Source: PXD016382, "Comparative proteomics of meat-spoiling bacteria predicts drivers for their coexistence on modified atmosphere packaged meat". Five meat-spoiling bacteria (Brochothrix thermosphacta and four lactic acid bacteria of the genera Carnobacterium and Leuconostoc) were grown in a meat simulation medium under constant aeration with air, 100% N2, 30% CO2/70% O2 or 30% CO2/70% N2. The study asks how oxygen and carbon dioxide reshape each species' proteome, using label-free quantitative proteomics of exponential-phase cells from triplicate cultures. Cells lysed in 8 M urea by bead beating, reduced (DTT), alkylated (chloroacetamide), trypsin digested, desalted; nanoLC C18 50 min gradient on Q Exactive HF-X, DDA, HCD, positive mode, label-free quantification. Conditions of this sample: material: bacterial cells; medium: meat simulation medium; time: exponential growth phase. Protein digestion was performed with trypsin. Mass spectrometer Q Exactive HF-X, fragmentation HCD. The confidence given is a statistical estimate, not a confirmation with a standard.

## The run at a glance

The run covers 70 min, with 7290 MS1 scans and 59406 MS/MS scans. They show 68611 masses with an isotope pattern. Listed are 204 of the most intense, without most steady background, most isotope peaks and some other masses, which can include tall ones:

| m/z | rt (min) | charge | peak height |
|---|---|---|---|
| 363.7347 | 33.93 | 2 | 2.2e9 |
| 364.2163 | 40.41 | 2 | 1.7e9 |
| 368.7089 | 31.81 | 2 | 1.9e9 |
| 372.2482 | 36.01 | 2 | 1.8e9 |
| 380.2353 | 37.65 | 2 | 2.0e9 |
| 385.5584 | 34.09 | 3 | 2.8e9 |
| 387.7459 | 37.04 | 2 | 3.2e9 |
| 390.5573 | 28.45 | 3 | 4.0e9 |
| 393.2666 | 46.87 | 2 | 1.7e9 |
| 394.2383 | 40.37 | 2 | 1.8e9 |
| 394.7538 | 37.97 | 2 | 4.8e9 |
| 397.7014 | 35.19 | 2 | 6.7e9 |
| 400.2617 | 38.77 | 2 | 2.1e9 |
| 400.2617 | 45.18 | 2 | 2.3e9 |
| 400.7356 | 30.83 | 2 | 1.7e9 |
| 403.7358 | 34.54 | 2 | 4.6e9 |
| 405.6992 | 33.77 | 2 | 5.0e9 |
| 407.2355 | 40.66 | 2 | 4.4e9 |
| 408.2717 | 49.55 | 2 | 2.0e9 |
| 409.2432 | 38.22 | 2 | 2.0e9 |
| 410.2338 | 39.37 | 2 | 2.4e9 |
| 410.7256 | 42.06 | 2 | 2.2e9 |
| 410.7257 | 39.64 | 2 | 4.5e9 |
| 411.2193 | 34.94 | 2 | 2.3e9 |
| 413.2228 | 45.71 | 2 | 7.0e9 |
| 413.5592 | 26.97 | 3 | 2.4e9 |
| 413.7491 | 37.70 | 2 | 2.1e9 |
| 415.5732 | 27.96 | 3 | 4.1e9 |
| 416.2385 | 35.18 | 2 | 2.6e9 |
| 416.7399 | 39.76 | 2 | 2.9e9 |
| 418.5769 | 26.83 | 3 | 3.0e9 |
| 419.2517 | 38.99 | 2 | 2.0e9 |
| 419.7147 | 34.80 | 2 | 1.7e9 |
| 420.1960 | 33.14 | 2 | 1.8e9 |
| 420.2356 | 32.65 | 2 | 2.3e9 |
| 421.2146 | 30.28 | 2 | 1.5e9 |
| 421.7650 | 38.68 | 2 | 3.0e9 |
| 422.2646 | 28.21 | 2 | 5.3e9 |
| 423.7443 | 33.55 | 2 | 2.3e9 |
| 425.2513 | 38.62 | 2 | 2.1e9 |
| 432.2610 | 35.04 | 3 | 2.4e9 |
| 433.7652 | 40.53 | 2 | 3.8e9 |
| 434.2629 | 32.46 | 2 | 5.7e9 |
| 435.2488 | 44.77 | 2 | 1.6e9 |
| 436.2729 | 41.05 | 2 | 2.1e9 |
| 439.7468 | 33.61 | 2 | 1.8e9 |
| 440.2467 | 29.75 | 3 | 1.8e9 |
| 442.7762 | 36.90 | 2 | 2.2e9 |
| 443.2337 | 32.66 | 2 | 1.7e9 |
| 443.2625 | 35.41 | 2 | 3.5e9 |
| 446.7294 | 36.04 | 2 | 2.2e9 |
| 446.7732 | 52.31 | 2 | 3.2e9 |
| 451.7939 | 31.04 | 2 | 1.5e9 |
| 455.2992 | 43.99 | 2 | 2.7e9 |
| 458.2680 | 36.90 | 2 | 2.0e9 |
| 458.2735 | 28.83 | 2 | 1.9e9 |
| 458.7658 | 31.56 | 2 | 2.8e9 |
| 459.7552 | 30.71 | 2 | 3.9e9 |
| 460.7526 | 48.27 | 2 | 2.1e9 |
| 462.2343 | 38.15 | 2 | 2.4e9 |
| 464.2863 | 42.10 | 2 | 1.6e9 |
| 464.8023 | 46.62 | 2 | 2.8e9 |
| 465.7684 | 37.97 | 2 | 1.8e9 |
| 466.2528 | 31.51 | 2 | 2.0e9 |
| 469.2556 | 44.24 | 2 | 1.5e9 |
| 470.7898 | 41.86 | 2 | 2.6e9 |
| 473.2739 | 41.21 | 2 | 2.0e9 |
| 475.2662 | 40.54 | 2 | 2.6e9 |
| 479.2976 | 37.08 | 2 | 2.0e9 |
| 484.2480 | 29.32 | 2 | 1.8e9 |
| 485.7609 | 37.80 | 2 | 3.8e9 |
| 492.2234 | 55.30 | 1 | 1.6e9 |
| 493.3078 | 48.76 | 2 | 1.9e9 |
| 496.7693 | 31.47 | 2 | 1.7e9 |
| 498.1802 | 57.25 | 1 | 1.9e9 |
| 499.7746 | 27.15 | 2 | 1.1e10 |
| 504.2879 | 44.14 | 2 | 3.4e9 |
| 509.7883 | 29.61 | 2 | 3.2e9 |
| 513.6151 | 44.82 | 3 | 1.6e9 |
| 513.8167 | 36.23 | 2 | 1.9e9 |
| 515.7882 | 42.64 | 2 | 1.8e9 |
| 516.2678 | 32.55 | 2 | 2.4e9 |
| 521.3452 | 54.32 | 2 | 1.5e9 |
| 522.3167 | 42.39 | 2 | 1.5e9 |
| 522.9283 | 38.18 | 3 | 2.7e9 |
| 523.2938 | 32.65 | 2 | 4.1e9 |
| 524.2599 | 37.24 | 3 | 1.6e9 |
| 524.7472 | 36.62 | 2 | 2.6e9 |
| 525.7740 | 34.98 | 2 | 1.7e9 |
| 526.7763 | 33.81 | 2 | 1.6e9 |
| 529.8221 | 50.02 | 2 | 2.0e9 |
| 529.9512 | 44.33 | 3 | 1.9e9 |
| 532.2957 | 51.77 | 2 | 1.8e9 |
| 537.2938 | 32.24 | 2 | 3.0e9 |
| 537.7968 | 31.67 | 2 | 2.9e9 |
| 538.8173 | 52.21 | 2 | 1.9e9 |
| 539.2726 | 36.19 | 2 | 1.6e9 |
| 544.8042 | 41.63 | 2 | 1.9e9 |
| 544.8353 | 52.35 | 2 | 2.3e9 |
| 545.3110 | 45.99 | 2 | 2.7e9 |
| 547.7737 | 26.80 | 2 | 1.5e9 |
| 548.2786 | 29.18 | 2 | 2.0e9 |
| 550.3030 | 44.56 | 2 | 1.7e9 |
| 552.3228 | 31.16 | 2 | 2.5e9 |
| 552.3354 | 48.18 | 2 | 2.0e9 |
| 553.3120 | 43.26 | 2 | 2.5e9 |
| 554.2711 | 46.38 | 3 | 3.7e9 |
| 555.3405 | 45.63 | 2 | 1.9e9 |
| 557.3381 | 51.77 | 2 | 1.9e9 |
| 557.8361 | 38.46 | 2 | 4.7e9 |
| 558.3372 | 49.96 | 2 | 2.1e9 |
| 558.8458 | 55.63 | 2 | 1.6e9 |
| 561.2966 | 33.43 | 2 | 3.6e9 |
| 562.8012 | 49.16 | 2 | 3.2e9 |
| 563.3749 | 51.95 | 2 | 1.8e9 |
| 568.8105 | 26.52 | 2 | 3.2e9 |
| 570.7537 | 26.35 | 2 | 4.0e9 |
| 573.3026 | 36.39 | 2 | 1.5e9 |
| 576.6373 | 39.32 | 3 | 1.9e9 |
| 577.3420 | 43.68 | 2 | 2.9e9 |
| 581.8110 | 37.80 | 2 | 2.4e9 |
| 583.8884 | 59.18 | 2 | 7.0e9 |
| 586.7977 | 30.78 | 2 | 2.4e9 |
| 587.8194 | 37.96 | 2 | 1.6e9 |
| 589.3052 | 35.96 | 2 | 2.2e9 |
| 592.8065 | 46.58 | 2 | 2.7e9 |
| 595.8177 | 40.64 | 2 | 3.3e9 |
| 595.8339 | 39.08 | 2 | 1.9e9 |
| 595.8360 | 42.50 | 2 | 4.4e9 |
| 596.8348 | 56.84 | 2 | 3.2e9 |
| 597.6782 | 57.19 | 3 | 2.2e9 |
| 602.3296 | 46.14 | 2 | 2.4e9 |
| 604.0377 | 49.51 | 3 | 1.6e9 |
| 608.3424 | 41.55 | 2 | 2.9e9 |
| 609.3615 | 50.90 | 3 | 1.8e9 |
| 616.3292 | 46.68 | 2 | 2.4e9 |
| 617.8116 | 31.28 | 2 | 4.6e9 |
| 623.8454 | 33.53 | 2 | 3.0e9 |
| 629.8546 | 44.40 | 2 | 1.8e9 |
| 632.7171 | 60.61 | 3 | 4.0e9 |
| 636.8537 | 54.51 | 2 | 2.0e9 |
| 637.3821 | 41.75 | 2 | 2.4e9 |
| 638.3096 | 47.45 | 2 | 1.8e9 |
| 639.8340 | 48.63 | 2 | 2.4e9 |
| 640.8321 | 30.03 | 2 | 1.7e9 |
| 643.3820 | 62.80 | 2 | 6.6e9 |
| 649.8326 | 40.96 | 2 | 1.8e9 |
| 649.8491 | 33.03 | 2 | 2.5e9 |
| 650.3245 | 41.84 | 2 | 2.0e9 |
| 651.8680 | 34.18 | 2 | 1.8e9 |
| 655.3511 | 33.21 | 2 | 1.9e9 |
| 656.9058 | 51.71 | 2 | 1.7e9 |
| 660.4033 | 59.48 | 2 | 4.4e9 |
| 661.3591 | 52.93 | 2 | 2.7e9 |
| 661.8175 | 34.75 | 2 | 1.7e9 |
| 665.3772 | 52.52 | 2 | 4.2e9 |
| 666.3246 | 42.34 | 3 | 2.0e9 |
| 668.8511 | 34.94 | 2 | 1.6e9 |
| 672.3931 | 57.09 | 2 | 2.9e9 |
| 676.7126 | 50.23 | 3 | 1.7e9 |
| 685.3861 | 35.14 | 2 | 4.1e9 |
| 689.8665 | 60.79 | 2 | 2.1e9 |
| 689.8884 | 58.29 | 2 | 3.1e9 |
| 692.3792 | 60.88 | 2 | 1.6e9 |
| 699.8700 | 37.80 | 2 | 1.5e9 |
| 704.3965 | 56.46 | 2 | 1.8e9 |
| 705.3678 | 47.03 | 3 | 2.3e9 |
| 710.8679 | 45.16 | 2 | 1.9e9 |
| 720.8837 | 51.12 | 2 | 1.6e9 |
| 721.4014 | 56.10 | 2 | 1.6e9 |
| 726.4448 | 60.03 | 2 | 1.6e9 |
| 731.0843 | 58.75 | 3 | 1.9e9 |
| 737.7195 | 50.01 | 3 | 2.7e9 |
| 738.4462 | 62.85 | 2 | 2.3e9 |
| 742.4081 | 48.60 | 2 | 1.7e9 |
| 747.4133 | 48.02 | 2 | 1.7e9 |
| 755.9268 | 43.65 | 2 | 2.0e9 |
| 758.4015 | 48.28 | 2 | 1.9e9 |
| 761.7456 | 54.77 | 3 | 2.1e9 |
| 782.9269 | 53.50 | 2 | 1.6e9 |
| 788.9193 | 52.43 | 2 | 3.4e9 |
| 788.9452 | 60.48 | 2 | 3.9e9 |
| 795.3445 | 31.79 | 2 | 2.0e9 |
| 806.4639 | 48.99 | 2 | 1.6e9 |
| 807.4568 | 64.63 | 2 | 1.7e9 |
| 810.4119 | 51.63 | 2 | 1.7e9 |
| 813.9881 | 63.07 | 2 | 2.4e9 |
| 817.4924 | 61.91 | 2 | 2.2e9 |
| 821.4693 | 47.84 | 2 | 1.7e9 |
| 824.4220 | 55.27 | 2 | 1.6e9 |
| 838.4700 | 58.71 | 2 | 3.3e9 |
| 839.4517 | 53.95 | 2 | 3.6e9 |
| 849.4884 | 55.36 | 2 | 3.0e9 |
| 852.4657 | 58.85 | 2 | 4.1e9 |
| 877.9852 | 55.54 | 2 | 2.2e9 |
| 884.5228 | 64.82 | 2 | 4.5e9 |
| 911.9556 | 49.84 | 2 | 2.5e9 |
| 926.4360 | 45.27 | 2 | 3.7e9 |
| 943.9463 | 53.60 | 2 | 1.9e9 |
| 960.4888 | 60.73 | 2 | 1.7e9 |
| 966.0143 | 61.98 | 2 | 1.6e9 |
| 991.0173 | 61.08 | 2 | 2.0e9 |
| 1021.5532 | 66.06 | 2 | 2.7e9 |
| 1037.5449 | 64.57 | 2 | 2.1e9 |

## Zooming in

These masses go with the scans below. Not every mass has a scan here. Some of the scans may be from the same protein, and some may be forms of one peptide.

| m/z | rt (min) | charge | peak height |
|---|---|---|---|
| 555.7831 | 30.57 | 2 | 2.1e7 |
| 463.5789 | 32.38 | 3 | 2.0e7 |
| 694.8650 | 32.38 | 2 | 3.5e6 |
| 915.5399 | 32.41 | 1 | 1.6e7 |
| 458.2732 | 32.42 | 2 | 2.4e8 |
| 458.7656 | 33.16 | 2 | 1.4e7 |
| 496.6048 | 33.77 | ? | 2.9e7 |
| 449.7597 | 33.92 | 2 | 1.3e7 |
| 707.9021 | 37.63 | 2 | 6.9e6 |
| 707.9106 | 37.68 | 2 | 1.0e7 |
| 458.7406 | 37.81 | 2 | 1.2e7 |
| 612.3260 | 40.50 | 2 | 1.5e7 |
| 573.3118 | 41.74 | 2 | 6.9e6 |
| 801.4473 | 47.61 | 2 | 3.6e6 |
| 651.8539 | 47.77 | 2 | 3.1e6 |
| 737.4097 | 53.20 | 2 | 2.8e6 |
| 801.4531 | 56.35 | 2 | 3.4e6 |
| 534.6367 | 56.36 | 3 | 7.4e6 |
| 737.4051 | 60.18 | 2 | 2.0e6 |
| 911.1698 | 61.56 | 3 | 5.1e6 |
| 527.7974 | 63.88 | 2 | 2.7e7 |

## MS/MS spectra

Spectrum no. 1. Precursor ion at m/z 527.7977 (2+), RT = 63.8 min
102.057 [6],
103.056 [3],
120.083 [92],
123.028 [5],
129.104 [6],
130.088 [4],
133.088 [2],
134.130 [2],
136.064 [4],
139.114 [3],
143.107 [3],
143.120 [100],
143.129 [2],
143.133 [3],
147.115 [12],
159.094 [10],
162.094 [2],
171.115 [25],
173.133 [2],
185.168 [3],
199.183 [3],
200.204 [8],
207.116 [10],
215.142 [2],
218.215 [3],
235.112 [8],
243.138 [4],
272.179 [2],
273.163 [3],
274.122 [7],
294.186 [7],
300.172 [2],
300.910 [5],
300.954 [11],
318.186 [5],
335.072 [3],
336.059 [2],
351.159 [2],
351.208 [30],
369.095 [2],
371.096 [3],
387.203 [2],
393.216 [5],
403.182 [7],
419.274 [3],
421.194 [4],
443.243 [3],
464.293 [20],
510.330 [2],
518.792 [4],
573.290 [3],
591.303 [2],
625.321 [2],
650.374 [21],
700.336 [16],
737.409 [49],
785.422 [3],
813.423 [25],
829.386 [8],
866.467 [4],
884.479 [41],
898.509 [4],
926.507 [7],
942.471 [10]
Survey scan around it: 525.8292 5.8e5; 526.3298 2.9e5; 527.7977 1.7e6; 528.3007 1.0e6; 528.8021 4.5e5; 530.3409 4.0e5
Fragment matches: {"120.083": "immonium F", "129.104": "y1-H2O", "130.088": "y1-NH3", "143.120": "a2", "147.115": "y1", "159.094": "immonium W", "171.115": "b2", "207.116": "int. FS-CO", "235.112": "int. FS", "274.122": "int. SW", "294.186": "y2", "300.172": "b3-H2O", "318.186": "b3", "351.208": "y3", "403.182": "int. FSW-H2O", "421.194": "int. FSW", "464.293": "y4", "518.792": "p-H2O++", "573.290": "b5-H2O", "591.303": "b5", "650.374": "y5", "737.409": "y6", "866.467": "y7-H2O", "884.479": "y7"}
Peptide: GLFSWIGFK
Confidence: very strong, 99%
Lower-ranked matches: none

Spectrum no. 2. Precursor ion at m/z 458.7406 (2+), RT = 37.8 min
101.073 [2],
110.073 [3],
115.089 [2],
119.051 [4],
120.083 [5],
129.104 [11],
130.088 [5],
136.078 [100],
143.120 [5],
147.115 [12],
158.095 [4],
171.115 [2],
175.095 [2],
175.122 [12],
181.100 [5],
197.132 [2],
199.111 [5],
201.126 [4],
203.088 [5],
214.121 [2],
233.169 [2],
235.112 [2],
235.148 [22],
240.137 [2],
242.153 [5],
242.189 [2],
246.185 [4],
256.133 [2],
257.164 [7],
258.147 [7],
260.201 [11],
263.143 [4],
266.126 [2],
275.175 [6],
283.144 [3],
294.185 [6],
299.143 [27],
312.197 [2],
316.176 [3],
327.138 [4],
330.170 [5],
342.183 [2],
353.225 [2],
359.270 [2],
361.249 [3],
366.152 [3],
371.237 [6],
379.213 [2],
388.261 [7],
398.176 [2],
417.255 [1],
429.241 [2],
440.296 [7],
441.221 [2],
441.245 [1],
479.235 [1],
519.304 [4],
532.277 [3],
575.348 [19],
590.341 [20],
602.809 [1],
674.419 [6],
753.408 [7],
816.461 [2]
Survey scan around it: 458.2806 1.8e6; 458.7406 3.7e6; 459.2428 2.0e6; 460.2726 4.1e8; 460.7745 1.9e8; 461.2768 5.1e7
Fragment matches: {"101.073": "immonium Q", "129.104": "y1-H2O", "130.088": "y1-NH3", "136.078": "immonium Y", "147.115": "y1", "203.088": "int. AM", "235.112": "int. YA", "242.153": "int. LQ", "257.164": "y2-H2O", "258.147": "y2-NH3", "275.175": "y2", "299.143": "a2", "316.176": "int. AML", "327.138": "b2", "366.152": "int. YAM", "371.237": "y3-NH3", "388.261": "y3", "398.176": "b3", "519.304": "y4", "590.341": "y5", "753.408": "y6"}
Peptide: YYAMLQK
Confidence: very strong, 99%
Lower-ranked matches: none

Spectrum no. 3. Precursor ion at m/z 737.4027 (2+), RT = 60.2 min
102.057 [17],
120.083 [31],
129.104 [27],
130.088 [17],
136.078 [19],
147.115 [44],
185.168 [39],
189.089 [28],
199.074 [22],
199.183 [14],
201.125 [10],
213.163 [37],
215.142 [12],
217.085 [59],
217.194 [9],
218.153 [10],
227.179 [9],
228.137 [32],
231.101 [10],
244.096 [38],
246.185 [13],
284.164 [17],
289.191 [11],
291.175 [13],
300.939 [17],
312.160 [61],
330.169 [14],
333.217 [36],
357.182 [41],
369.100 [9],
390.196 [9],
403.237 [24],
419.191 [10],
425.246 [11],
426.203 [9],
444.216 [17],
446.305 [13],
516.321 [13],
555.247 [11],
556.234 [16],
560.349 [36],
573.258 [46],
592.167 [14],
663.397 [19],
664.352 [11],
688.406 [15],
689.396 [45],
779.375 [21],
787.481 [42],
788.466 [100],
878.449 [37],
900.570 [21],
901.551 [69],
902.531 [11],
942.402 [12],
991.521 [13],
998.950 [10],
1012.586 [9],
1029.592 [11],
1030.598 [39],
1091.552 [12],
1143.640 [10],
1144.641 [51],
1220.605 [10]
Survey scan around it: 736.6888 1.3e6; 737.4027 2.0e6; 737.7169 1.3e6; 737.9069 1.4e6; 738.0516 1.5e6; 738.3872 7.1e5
Fragment matches: {"102.057": "immonium E", "129.104": "y1-H2O", "130.088": "y1-NH3", "147.115": "y1", "185.168": "int. IV-CO", "189.089": "a2", "199.074": "b2-H2O", "201.125": "int. LS", "213.163": "int. IV", "215.142": "int. TL", "217.085": "b2", "228.137": "int. LN", "244.096": "int. NE", "246.185": "y2", "312.160": "b3-H2O", "330.169": "b3", "333.217": "y3", "357.182": "int. LNE", "426.203": "b4-H2O", "444.216": "b4", "446.305": "y4", "555.247": "b5-H2O", "556.234": "b5-NH3", "560.349": "y5", "573.258": "b5", "689.396": "y6", "788.466": "y7", "901.551": "y8", "1012.586": "y9-H2O", "1030.598": "y9", "1144.641": "y10"}
Peptide: DTLNEIVQ(deam)NLSVK
Confidence: strong, 90%
Lower-ranked matches: DTLNEIVQN(deam)LSVK, very weak, 10%
The fragments leave the site open.

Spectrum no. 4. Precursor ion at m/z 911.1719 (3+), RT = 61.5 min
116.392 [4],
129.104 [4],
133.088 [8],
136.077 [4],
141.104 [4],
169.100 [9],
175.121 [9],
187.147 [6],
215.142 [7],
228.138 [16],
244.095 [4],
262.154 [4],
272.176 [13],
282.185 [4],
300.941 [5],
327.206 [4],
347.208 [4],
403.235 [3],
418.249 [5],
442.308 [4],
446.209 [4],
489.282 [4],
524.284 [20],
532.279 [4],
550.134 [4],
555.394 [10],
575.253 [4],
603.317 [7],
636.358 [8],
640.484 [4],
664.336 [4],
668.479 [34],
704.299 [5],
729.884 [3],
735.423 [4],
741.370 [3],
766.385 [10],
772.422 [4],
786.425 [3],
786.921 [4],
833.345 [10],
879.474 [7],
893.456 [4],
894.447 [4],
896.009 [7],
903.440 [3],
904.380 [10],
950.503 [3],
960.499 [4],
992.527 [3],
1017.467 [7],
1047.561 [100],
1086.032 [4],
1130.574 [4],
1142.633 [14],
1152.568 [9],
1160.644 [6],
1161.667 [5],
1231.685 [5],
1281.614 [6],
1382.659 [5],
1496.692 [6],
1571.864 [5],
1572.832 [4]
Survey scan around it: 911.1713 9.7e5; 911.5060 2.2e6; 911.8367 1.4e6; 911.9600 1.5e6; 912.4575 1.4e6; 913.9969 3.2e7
Fragment matches: {"136.077": "immonium Y", "141.104": "int. PA-CO", "169.100": "int. PA", "175.121": "y1", "187.147": "int. TI-CO", "215.142": "int. TI", "244.095": "int. NE", "282.185": "int. IPA", "403.235": "y3", "442.308": "b4", "446.209": "int. PAYN", "524.284": "y9++", "532.279": "y4", "555.394": "b5", "575.253": "int. PAYNE", "603.317": "y5", "640.484": "a6", "668.479": "b6", "704.299": "int. PAYNEE", "766.385": "y6", "786.425": "b14++", "786.921": "b14++ 13C", "879.474": "y7", "950.503": "y8", "1047.561": "y9", "1142.633": "y10-H2O", "1160.644": "y10", "1231.685": "y11", "1571.864": "b14"}
Peptide: KVTILIPAYNEEEAIPALYAELDR
Confidence: very strong, 99%
Lower-ranked matches: none
Probable second peptide in the scan: INVNTEC(cam)QEVFAAATR/2 at m/z 911.96, with b2 228.138, b3 327.206, y3 347.208, y4 418.249, y5 489.282, y6 636.358, y7 735.423, y9 992.527, y10 1152.568, y11 1281.614, y12 1382.659, y13 1496.692

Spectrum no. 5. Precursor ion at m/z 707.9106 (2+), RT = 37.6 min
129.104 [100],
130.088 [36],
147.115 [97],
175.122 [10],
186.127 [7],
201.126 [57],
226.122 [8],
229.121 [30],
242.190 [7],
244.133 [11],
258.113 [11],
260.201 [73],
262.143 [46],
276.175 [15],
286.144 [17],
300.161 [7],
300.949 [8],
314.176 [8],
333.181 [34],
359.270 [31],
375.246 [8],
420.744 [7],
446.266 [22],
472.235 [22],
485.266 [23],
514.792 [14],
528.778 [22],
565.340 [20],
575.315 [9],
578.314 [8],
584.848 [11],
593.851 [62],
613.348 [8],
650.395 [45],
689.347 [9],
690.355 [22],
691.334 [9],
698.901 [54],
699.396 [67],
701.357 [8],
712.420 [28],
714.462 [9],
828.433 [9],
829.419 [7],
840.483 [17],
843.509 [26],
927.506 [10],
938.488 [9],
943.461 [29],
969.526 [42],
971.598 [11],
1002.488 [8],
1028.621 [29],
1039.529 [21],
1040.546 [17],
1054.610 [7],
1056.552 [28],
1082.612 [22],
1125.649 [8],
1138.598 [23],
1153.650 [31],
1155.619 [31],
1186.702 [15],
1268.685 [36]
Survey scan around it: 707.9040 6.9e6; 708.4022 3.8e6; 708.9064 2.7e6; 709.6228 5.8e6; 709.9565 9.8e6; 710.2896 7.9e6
Fragment matches: {"129.104": "y1-H2O", "130.088": "y1-NH3", "147.115": "y1", "186.127": "int. GK", "201.126": "a2", "229.121": "b2", "242.190": "y2-H2O", "258.113": "int. EQ", "260.201": "y2", "286.144": "b3", "359.270": "y3", "472.235": "b9++", "528.778": "b10++", "565.340": "y10++", "578.314": "b11++", "584.848": "y11-H2O++", "593.851": "y11++", "650.395": "y12++", "698.901": "p-H2O++", "699.396": "p-NH3++", "701.357": "b7", "714.462": "y6", "829.419": "b8", "843.509": "y7", "943.461": "b9", "971.598": "y8", "1028.621": "y9", "1039.529": "b10-NH3", "1056.552": "b10", "1138.598": "b11-NH3", "1155.619": "b11", "1186.702": "y11"}
Peptide: DLGTGKEQNIVIK
Confidence: very strong, 99%
Lower-ranked matches: none
Probable second peptide in the scan: RAGINTVQELADK/2 at m/z 707.90, with y2 262.143, y3 333.181, y4 446.266, y5 575.315, b6 613.348, b7 712.420, b8 840.483, b9 969.526, b10 1082.612, b11 1153.650, b12 1268.685

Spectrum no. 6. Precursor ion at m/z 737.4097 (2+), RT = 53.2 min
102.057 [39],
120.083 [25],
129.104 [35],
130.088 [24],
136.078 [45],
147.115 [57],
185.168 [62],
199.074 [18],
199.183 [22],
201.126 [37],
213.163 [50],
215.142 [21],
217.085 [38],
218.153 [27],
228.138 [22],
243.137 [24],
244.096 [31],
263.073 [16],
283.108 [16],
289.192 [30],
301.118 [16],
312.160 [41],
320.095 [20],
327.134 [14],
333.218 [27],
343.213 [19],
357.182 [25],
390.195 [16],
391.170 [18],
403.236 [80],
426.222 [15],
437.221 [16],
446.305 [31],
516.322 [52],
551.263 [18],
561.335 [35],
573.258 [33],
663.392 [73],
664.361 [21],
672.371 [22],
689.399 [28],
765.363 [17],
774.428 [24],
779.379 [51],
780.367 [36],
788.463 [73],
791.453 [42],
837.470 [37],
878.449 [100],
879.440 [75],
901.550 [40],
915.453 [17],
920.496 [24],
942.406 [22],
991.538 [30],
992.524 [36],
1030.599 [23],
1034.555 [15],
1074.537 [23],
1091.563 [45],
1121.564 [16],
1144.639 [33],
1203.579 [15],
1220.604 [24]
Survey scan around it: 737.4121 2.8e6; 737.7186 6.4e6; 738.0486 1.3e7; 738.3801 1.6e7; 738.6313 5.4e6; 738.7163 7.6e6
Same precursor as scan 3, but 7 min earlier. A modification may sit on another residue here, which would move the fragments between the two sites. The peaks in common include that scan's y1, y3, y4, y6, y7, y8, y9 and y10.
Fragment matches: {"102.057": "immonium E", "129.104": "y1-H2O", "130.088": "y1-NH3", "147.115": "y1", "199.074": "b2-H2O", "217.085": "b2", "312.160": "b3-H2O", "333.218": "y3", "357.182": "int. LNE", "446.305": "y4", "561.335": "y5", "573.258": "b5", "672.371": "y6-NH3", "689.399": "y6", "788.463": "y7", "901.550": "y8", "1030.599": "y9", "1144.639": "y10"}
Peptide: DTLNEIVQN(deam)LSVK
Confidence: strong, 90%
Lower-ranked matches: none

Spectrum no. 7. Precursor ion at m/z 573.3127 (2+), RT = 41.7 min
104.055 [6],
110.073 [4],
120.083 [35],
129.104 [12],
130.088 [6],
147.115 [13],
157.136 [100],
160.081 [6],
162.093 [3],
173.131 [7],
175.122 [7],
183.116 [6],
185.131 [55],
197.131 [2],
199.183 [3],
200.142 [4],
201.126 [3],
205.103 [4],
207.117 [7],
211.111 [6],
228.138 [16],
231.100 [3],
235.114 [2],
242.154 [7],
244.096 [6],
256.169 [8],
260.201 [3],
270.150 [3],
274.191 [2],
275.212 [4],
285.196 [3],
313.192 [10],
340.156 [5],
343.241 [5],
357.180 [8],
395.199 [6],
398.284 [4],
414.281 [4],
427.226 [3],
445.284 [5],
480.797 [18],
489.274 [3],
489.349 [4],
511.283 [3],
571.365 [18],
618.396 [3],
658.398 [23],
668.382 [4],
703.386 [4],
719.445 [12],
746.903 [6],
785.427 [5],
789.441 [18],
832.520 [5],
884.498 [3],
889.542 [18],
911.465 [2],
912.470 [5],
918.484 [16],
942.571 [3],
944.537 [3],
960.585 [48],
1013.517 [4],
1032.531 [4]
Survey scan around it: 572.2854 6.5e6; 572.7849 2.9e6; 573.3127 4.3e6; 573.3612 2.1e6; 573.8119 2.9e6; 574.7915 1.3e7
Fragment matches: {"104.055": "immonium M", "175.122": "y1", "200.142": "a2", "211.111": "b2-NH3", "228.138": "b2", "274.191": "y2", "340.156": "b3-NH3", "357.180": "b3", "571.365": "y5", "658.398": "y6", "789.441": "y7", "918.484": "y8", "1032.531": "y9"}
Peptide: LNEMSPSLVR
Confidence: very strong, 99%
Lower-ranked matches: none

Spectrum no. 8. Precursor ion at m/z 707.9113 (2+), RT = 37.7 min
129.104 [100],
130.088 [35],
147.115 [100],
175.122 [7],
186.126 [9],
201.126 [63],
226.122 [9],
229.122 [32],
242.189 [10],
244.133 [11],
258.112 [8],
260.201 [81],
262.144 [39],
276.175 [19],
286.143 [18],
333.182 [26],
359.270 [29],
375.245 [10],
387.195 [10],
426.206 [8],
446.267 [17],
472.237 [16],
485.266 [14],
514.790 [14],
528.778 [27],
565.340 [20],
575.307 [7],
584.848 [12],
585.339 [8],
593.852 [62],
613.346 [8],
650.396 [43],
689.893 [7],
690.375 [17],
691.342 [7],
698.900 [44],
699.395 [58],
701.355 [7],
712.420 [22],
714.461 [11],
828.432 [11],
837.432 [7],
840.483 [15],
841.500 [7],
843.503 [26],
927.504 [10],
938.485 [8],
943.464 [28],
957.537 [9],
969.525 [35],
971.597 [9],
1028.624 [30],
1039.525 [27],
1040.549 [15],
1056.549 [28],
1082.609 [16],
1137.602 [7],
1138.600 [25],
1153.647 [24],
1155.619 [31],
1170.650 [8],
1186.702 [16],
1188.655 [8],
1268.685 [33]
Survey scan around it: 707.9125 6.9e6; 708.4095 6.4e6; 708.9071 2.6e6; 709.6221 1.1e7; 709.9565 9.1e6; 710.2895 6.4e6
The same precursor as scan 5 and at about the same time. Shared peaks include scan 5's y6, y7, y8, y9, y10++, y11, y11++ and y12++.
Fragment matches: {"129.104": "y1-H2O", "130.088": "y1-NH3", "147.115": "y1", "186.126": "int. GK", "201.126": "a2", "229.122": "b2", "242.189": "y2-H2O", "258.112": "int. EQ", "260.201": "y2", "286.143": "b3", "359.270": "y3", "387.195": "b4", "426.206": "b5-H2O", "472.237": "b9++", "528.778": "b10++", "565.340": "y10++", "584.848": "y11-H2O++", "585.339": "y11-NH3++", "593.852": "y11++", "650.396": "y12++", "698.900": "p-H2O++", "699.395": "p-NH3++", "701.355": "b7", "714.461": "y6", "843.503": "y7", "943.464": "b9", "971.597": "y8", "1028.624": "y9", "1039.525": "b10-NH3", "1056.549": "b10", "1137.602": "b11-H2O", "1138.600": "b11-NH3", "1155.619": "b11", "1186.702": "y11"}
Peptide: DLGTGKEQNIVIK
Confidence: very strong, 99%
Lower-ranked matches: none
Probable second peptide in the scan: RAGINTVQELADK/2 at m/z 707.90, with y2 262.144, y3 333.182, y4 446.267, b7 712.420, b8 840.483, b9 969.525, b10 1082.609, b11 1153.647, b12 1268.685

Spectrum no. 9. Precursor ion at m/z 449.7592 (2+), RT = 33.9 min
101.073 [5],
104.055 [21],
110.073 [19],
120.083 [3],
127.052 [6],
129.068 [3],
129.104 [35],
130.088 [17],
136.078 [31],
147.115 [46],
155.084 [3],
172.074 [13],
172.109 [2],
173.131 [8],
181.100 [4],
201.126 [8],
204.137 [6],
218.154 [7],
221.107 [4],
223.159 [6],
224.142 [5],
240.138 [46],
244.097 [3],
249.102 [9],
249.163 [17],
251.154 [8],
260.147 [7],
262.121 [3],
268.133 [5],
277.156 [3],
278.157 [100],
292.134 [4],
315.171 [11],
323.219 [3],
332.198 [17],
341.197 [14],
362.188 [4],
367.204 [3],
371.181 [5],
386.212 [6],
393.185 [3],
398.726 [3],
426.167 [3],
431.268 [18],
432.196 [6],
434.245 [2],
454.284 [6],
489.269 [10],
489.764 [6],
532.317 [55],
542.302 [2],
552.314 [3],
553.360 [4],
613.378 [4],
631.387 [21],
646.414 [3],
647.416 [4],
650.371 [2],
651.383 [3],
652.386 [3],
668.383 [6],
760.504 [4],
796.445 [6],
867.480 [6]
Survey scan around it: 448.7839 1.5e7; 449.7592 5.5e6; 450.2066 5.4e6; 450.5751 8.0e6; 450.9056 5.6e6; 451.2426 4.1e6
Fragment matches: {"127.052": "a2", "129.104": "y1-H2O", "130.088": "y1-NH3", "147.115": "y1", "201.126": "y2-NH3", "218.154": "y2", "240.138": "a3", "268.133": "b3", "315.171": "y3-NH3", "332.198": "y3", "367.204": "b4", "386.212": "int. TVNA", "431.268": "y4", "532.317": "y5", "613.378": "y6-H2O", "631.387": "y6"}
Peptide: N(-nh3)GIVTVNAK
Confidence: very weak, 25%
Lower-ranked matches: none

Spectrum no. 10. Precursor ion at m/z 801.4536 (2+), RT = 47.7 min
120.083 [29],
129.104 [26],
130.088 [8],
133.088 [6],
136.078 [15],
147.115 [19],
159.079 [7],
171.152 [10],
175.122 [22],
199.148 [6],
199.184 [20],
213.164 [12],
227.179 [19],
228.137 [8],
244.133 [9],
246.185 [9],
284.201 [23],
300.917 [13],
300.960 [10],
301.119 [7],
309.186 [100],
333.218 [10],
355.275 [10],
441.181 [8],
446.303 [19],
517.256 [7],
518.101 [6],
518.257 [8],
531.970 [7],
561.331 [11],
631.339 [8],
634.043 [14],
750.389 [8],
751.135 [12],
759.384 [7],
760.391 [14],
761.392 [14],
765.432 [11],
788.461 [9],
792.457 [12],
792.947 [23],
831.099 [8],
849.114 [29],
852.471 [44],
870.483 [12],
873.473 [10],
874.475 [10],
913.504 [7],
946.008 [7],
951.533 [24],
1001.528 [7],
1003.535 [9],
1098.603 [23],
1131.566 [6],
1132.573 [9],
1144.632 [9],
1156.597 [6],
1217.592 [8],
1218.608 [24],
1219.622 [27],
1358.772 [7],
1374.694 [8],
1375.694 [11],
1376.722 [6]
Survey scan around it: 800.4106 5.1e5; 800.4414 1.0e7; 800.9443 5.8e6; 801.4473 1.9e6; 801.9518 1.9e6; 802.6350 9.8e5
Against scan 6, this peptide measures about 128.09 Da heavier. Shared peaks include that scan's y1, y3, y4, y5, y7 and y10.
Fragment matches: {"129.104": "y1-H2O", "130.088": "y1-NH3", "147.115": "y1", "244.133": "b2", "246.185": "y2", "333.218": "y3", "446.303": "y4", "561.331": "y5", "788.461": "y7", "792.457": "p-H2O++", "792.947": "p-NH3++", "913.504": "b8", "1144.632": "y10", "1156.597": "b10", "1358.772": "y12"}
Peptide: KDTLNEIVQN(deam)LSVK
Confidence: strong, 90%
Lower-ranked matches: none

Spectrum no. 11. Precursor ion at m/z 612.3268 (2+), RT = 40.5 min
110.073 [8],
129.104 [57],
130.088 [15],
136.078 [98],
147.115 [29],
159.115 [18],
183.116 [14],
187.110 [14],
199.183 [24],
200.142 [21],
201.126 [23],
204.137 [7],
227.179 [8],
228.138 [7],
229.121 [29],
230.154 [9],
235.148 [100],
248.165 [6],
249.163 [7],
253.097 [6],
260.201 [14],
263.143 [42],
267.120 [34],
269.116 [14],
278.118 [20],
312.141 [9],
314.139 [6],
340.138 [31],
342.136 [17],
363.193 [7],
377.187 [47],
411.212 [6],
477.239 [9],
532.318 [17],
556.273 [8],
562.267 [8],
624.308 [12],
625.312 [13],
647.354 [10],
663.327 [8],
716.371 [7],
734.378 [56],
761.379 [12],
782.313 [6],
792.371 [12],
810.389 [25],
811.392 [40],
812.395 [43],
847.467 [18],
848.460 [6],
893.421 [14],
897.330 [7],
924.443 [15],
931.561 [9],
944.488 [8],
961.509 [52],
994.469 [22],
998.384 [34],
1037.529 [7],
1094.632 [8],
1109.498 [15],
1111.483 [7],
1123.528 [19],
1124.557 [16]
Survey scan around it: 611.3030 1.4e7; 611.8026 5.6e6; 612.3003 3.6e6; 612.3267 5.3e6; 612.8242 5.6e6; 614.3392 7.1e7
Fragment matches: {"136.078": "immonium Y", "235.148": "a2", "260.201": "y2", "263.143": "b2", "377.187": "b3", "532.318": "y5", "716.371": "y7-H2O", "734.378": "y7", "847.467": "y8", "944.488": "y9-NH3", "961.509": "y9"}
Peptide: VYNISDGNTKI
Confidence: very strong, 99%
Lower-ranked matches: none

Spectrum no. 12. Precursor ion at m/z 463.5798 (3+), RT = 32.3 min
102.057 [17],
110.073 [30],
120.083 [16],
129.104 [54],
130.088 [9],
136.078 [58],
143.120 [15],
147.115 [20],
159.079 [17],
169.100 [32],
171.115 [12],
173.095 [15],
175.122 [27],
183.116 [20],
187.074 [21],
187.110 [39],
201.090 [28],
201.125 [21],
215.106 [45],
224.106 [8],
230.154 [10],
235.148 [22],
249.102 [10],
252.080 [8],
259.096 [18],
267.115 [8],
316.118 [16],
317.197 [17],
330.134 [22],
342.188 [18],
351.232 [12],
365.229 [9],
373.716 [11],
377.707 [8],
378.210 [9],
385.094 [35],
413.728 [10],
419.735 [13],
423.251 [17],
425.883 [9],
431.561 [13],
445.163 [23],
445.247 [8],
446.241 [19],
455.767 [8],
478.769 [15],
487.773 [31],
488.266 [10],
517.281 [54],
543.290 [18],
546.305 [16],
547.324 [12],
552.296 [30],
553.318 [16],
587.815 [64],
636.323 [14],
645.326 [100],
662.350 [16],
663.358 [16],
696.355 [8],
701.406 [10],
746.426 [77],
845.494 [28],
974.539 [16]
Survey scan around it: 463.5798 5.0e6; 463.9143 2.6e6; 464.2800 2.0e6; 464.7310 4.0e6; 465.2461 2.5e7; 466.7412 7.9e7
Fragment matches: {"102.057": "immonium E", "159.079": "int. DA-CO", "173.095": "int. AE-CO", "175.122": "y1", "183.116": "int. VT-H2O", "187.074": "int. DA", "187.110": "a2", "201.090": "int. AE", "201.125": "int. VT", "215.106": "b2", "230.154": "int. TK", "259.096": "int. EE", "316.118": "int. DAE", "317.197": "y3", "330.134": "int. AEE", "373.716": "y7++", "423.251": "y8++", "445.163": "int. DAEE", "446.241": "y4", "478.769": "y9-H2O++", "487.773": "y9++", "517.281": "y5", "543.290": "y10-H2O++", "552.296": "y10++", "587.815": "y11++", "636.323": "y12-H2O++", "645.326": "y12++", "746.426": "y7", "845.494": "y8", "974.539": "y9"}
Peptide: VDAEEVTKAEAAR
Confidence: very strong, 99%
Lower-ranked matches: none

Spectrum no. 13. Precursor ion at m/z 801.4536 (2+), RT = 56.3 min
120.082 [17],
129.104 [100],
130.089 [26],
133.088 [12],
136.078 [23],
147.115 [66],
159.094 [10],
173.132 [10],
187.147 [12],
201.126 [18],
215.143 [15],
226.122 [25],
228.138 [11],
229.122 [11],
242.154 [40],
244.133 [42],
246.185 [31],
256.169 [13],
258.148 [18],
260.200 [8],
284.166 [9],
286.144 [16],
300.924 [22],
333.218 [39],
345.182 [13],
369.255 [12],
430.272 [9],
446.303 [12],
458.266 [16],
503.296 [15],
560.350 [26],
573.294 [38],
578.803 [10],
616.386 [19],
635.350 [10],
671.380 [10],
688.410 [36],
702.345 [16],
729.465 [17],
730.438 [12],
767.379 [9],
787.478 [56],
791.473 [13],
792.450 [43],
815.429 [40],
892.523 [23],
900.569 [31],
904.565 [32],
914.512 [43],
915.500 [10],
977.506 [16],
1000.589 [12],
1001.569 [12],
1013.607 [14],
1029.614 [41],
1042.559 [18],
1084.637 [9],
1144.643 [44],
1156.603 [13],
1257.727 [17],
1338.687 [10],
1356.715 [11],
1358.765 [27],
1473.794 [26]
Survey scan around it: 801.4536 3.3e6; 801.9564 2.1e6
Same precursor as scan 10, but 9 min later. A modification may sit on another residue here, which would move the fragments between the two sites. The peaks in common include scan 10's b2, b10, y1, y2, y3, y4, y10 and y12.
Fragment matches: {"129.104": "y1-H2O", "130.089": "y1-NH3", "147.115": "y1", "173.132": "int. LS-CO", "187.147": "int. TL-CO", "201.126": "int. LS", "215.143": "int. TL", "226.122": "b2-H2O", "228.138": "int. VQ", "229.122": "int. LN(deam)", "244.133": "b2", "246.185": "y2", "333.218": "y3", "345.182": "b3", "430.272": "a4", "446.303": "y4", "458.266": "b4", "560.350": "y5", "573.294": "b5", "578.803": "b10++", "635.350": "b11++", "671.380": "y6-NH3", "688.410": "y6", "702.345": "b6", "787.478": "y7", "792.450": "p-H2O++", "815.429": "b7", "900.569": "y8", "914.512": "b8", "1029.614": "y9", "1042.559": "b9", "1144.643": "y10", "1156.603": "b10", "1257.727": "y11", "1338.687": "b12-H2O", "1356.715": "b12", "1358.765": "y12", "1473.794": "y13"}
Peptide: KDTLN(deam)EIVQNLSVK
Confidence: very strong, 99%
Lower-ranked matches: none

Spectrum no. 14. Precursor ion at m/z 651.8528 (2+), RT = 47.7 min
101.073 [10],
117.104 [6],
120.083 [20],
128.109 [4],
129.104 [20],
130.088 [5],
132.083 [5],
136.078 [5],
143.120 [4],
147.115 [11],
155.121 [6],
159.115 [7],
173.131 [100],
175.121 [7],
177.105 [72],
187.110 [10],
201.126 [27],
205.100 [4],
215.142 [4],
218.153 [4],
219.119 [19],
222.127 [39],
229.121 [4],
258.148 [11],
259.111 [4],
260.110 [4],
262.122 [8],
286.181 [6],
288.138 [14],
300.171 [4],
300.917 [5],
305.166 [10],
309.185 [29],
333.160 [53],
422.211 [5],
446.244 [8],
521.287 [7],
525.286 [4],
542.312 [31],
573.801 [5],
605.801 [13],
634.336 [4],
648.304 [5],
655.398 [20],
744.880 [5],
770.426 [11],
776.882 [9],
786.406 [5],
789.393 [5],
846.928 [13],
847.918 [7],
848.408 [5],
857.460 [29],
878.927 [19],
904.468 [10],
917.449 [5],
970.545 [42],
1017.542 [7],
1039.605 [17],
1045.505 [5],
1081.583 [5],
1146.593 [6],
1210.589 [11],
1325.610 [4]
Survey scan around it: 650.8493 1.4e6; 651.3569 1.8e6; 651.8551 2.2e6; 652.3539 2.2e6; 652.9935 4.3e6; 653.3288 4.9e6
Fragment matches: {"101.073": "immonium Q", "120.083": "immonium F", "175.121": "y1", "177.105": "a1", "205.100": "b1", "305.166": "a2", "333.160": "b2", "446.244": "b3", "525.286": "y5-NH3", "542.312": "y5", "648.304": "b5", "655.398": "y6", "770.426": "y7", "857.460": "y8", "970.545": "y9", "1081.583": "y10-NH3"}
Peptide: (cam)-FQLSDIPAAQR
Confidence: strong, 90%
Lower-ranked matches: none

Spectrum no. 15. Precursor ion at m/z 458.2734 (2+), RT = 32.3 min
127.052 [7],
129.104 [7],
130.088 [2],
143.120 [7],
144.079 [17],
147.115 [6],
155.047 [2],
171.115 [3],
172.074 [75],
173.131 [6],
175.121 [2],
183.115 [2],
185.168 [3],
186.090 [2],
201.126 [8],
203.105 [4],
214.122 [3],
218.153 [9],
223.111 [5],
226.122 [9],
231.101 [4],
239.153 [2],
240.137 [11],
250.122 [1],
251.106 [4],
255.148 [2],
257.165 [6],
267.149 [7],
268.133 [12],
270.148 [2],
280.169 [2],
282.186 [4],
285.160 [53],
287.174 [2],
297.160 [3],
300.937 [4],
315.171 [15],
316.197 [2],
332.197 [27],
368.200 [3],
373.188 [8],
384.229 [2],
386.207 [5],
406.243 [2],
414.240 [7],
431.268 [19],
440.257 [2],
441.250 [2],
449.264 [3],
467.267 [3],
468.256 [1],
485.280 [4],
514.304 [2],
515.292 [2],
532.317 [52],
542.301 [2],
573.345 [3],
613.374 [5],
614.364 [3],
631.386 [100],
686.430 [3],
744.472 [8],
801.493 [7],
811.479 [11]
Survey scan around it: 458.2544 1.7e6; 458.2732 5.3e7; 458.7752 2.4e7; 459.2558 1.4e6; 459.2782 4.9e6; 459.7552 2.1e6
Fragment matches: {"129.104": "y1-H2O", "130.088": "y1-NH3", "143.120": "int. GI-CO", "144.079": "a2", "147.115": "y1", "155.047": "b2-NH3", "171.115": "int. GI", "172.074": "b2", "186.090": "int. NA", "201.126": "y2-NH3", "214.122": "int. VN", "218.153": "y2", "257.165": "a3", "267.149": "b3-H2O", "268.133": "b3-NH3", "285.160": "b3", "315.171": "y3-NH3", "316.197": "y6++", "332.197": "y3", "384.229": "b4", "386.207": "int. TVNA", "414.240": "y4-NH3", "431.268": "y4", "449.264": "p-H2O++", "467.267": "b5-H2O", "468.256": "b5-NH3", "485.280": "b5", "514.304": "y5-H2O", "515.292": "y5-NH3", "532.317": "y5", "613.374": "y6-H2O", "614.364": "y6-NH3", "631.386": "y6", "744.472": "y7", "801.493": "y8"}
Peptide: NGIVTVNAK
Confidence: very strong, 99%
Lower-ranked matches: none

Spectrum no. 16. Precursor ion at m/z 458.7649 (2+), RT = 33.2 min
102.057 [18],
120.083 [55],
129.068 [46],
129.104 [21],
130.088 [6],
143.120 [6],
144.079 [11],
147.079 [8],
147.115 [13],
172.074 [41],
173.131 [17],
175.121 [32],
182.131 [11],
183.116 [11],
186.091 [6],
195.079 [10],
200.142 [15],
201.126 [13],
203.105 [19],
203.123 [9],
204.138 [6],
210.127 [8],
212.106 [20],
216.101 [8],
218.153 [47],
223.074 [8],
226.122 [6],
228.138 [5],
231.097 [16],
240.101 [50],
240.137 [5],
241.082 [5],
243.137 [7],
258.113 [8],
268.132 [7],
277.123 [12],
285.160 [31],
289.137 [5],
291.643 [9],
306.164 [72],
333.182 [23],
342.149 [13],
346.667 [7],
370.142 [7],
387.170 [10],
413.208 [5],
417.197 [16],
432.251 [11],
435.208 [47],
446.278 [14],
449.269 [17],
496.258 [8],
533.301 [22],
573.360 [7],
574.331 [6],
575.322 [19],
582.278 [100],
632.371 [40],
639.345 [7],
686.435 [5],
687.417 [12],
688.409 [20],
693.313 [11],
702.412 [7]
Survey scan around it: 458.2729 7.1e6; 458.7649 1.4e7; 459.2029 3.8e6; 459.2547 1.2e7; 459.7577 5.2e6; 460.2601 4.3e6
Compared with scan 15, the neutral mass is about 0.98 Da heavier. Shared peaks include scan 15's b2, b3, y1 and y2. Moved by the same mass: that scan's y3 to 333.182, y4 to 432.251, y5 to 533.301, y6 to 632.371.
Fragment matches: {"129.104": "y1-H2O", "130.088": "y1-NH3", "144.079": "a2", "147.115": "y1", "172.074": "b2", "200.142": "y2-H2O", "201.126": "y2-NH3", "218.153": "y2", "268.132": "b3-NH3", "285.160": "b3", "333.182": "y3", "432.251": "y4", "533.301": "y5", "632.371": "y6"}
Peptide: NGIVTVN(deam)AK
Confidence: very strong, 99%
Lower-ranked matches: none

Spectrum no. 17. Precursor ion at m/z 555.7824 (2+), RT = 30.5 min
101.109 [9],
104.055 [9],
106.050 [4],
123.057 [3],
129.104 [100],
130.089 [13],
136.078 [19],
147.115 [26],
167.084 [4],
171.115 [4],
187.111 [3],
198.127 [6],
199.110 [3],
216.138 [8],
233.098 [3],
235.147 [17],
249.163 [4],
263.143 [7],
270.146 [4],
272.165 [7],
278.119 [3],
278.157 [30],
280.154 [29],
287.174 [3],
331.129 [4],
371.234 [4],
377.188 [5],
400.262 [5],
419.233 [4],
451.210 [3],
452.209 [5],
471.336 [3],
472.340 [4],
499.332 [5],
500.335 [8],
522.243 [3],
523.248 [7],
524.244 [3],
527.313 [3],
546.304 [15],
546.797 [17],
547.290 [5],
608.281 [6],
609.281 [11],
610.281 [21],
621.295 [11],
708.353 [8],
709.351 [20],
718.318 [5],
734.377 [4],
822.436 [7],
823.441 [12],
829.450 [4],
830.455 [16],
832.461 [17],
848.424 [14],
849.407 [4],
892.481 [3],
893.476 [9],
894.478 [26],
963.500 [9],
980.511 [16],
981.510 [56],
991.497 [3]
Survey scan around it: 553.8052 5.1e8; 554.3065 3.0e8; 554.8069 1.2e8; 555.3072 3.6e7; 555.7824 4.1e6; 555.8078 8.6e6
Compared with scan 11, the neutral mass is about 113.09 Da lighter. Recurring here: that scan's b2 and b3. Shifted by that mass: scan 11's y2 to 147.115 (y1 here), y5 to 419.233 (y4 here), y7 to 621.295 (y6 here), y8 to 734.377 (y7 here), y9 to 848.424 (y8 here).
Fragment matches: {"101.109": "immonium K", "129.104": "y1-H2O", "130.089": "y1-NH3", "136.078": "immonium Y", "147.115": "y1", "235.147": "a2", "263.143": "b2", "377.188": "b3", "419.233": "y4", "621.295": "y6", "734.377": "y7", "848.424": "y8"}
Peptide: VYNISDGNTK
Confidence: strong, 90%
Lower-ranked matches: none

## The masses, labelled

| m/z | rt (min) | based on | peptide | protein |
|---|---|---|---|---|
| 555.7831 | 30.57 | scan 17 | VYNISDGNTK | Glycosyltransferase (A0A1D2KT39) |
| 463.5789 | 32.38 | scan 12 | VDAEEVTKAEAAR | dnaK |
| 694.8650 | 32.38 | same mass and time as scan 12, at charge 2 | VDAEEVTKAEAAR | dnaK |
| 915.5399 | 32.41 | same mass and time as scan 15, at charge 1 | NGIVTVNAK | dnaK |
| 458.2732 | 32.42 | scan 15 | NGIVTVNAK | dnaK |
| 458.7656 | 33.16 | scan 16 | NGIVTVN(deam)AK | dnaK |
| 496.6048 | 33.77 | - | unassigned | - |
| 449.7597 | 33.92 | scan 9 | N(-nh3)GIVTVNAK (only a guess) | dnaK, if the peptide is right |
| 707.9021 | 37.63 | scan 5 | DLGTGKEQNIVIK | dnaK |
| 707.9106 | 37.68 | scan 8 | DLGTGKEQNIVIK | dnaK |
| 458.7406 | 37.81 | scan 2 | YYAMLQK | Glycosyltransferase (A0A1D2KT39) |
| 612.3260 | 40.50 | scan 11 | VYNISDGNTKI | Glycosyltransferase (A0A1D2KT39) |
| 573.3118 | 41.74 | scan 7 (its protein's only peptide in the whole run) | LNEMSPSLVR | potC (rests on one peptide) |
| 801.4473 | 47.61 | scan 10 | KDTLNEIVQN(deam)LSVK | dnaK |
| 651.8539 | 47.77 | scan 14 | (cam)-FQLSDIPAAQR | dnaK |
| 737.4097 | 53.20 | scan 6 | DTLNEIVQN(deam)LSVK | dnaK |
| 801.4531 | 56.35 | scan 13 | KDTLN(deam)EIVQNLSVK | dnaK |
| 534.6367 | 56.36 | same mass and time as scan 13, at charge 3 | KDTLN(deam)EIVQNLSVK | dnaK |
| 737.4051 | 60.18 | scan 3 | DTLNEIVQ(deam)NLSVK (site uncertain) | dnaK |
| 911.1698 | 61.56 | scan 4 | KVTILIPAYNEEEAIPALYAELDR | Glycosyltransferase (A0A1D2KT39) |
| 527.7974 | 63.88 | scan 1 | GLFSWIGFK | Glycosyltransferase (A0A1D2KT39) |

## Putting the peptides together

- Scans 1, 2, 4, 11 and 17: 5 peptides of Glycosyltransferase (BTBSAS_20197, A0A1D2KT39). These scans cover residues 3-26, 139-145, 181-189 and 311-321 of its 321 residues.
- Scans 3, 5, 6, 8, 10, 12, 13, 14, 15 and 16: 6 peptides of Chaperone protein DnaK (dnaK, A0A1D2KP24). These scans cover residues 427-437, 451-472, 527-539 and 558-571 of its 612 residues. Scan 9 may belong here too.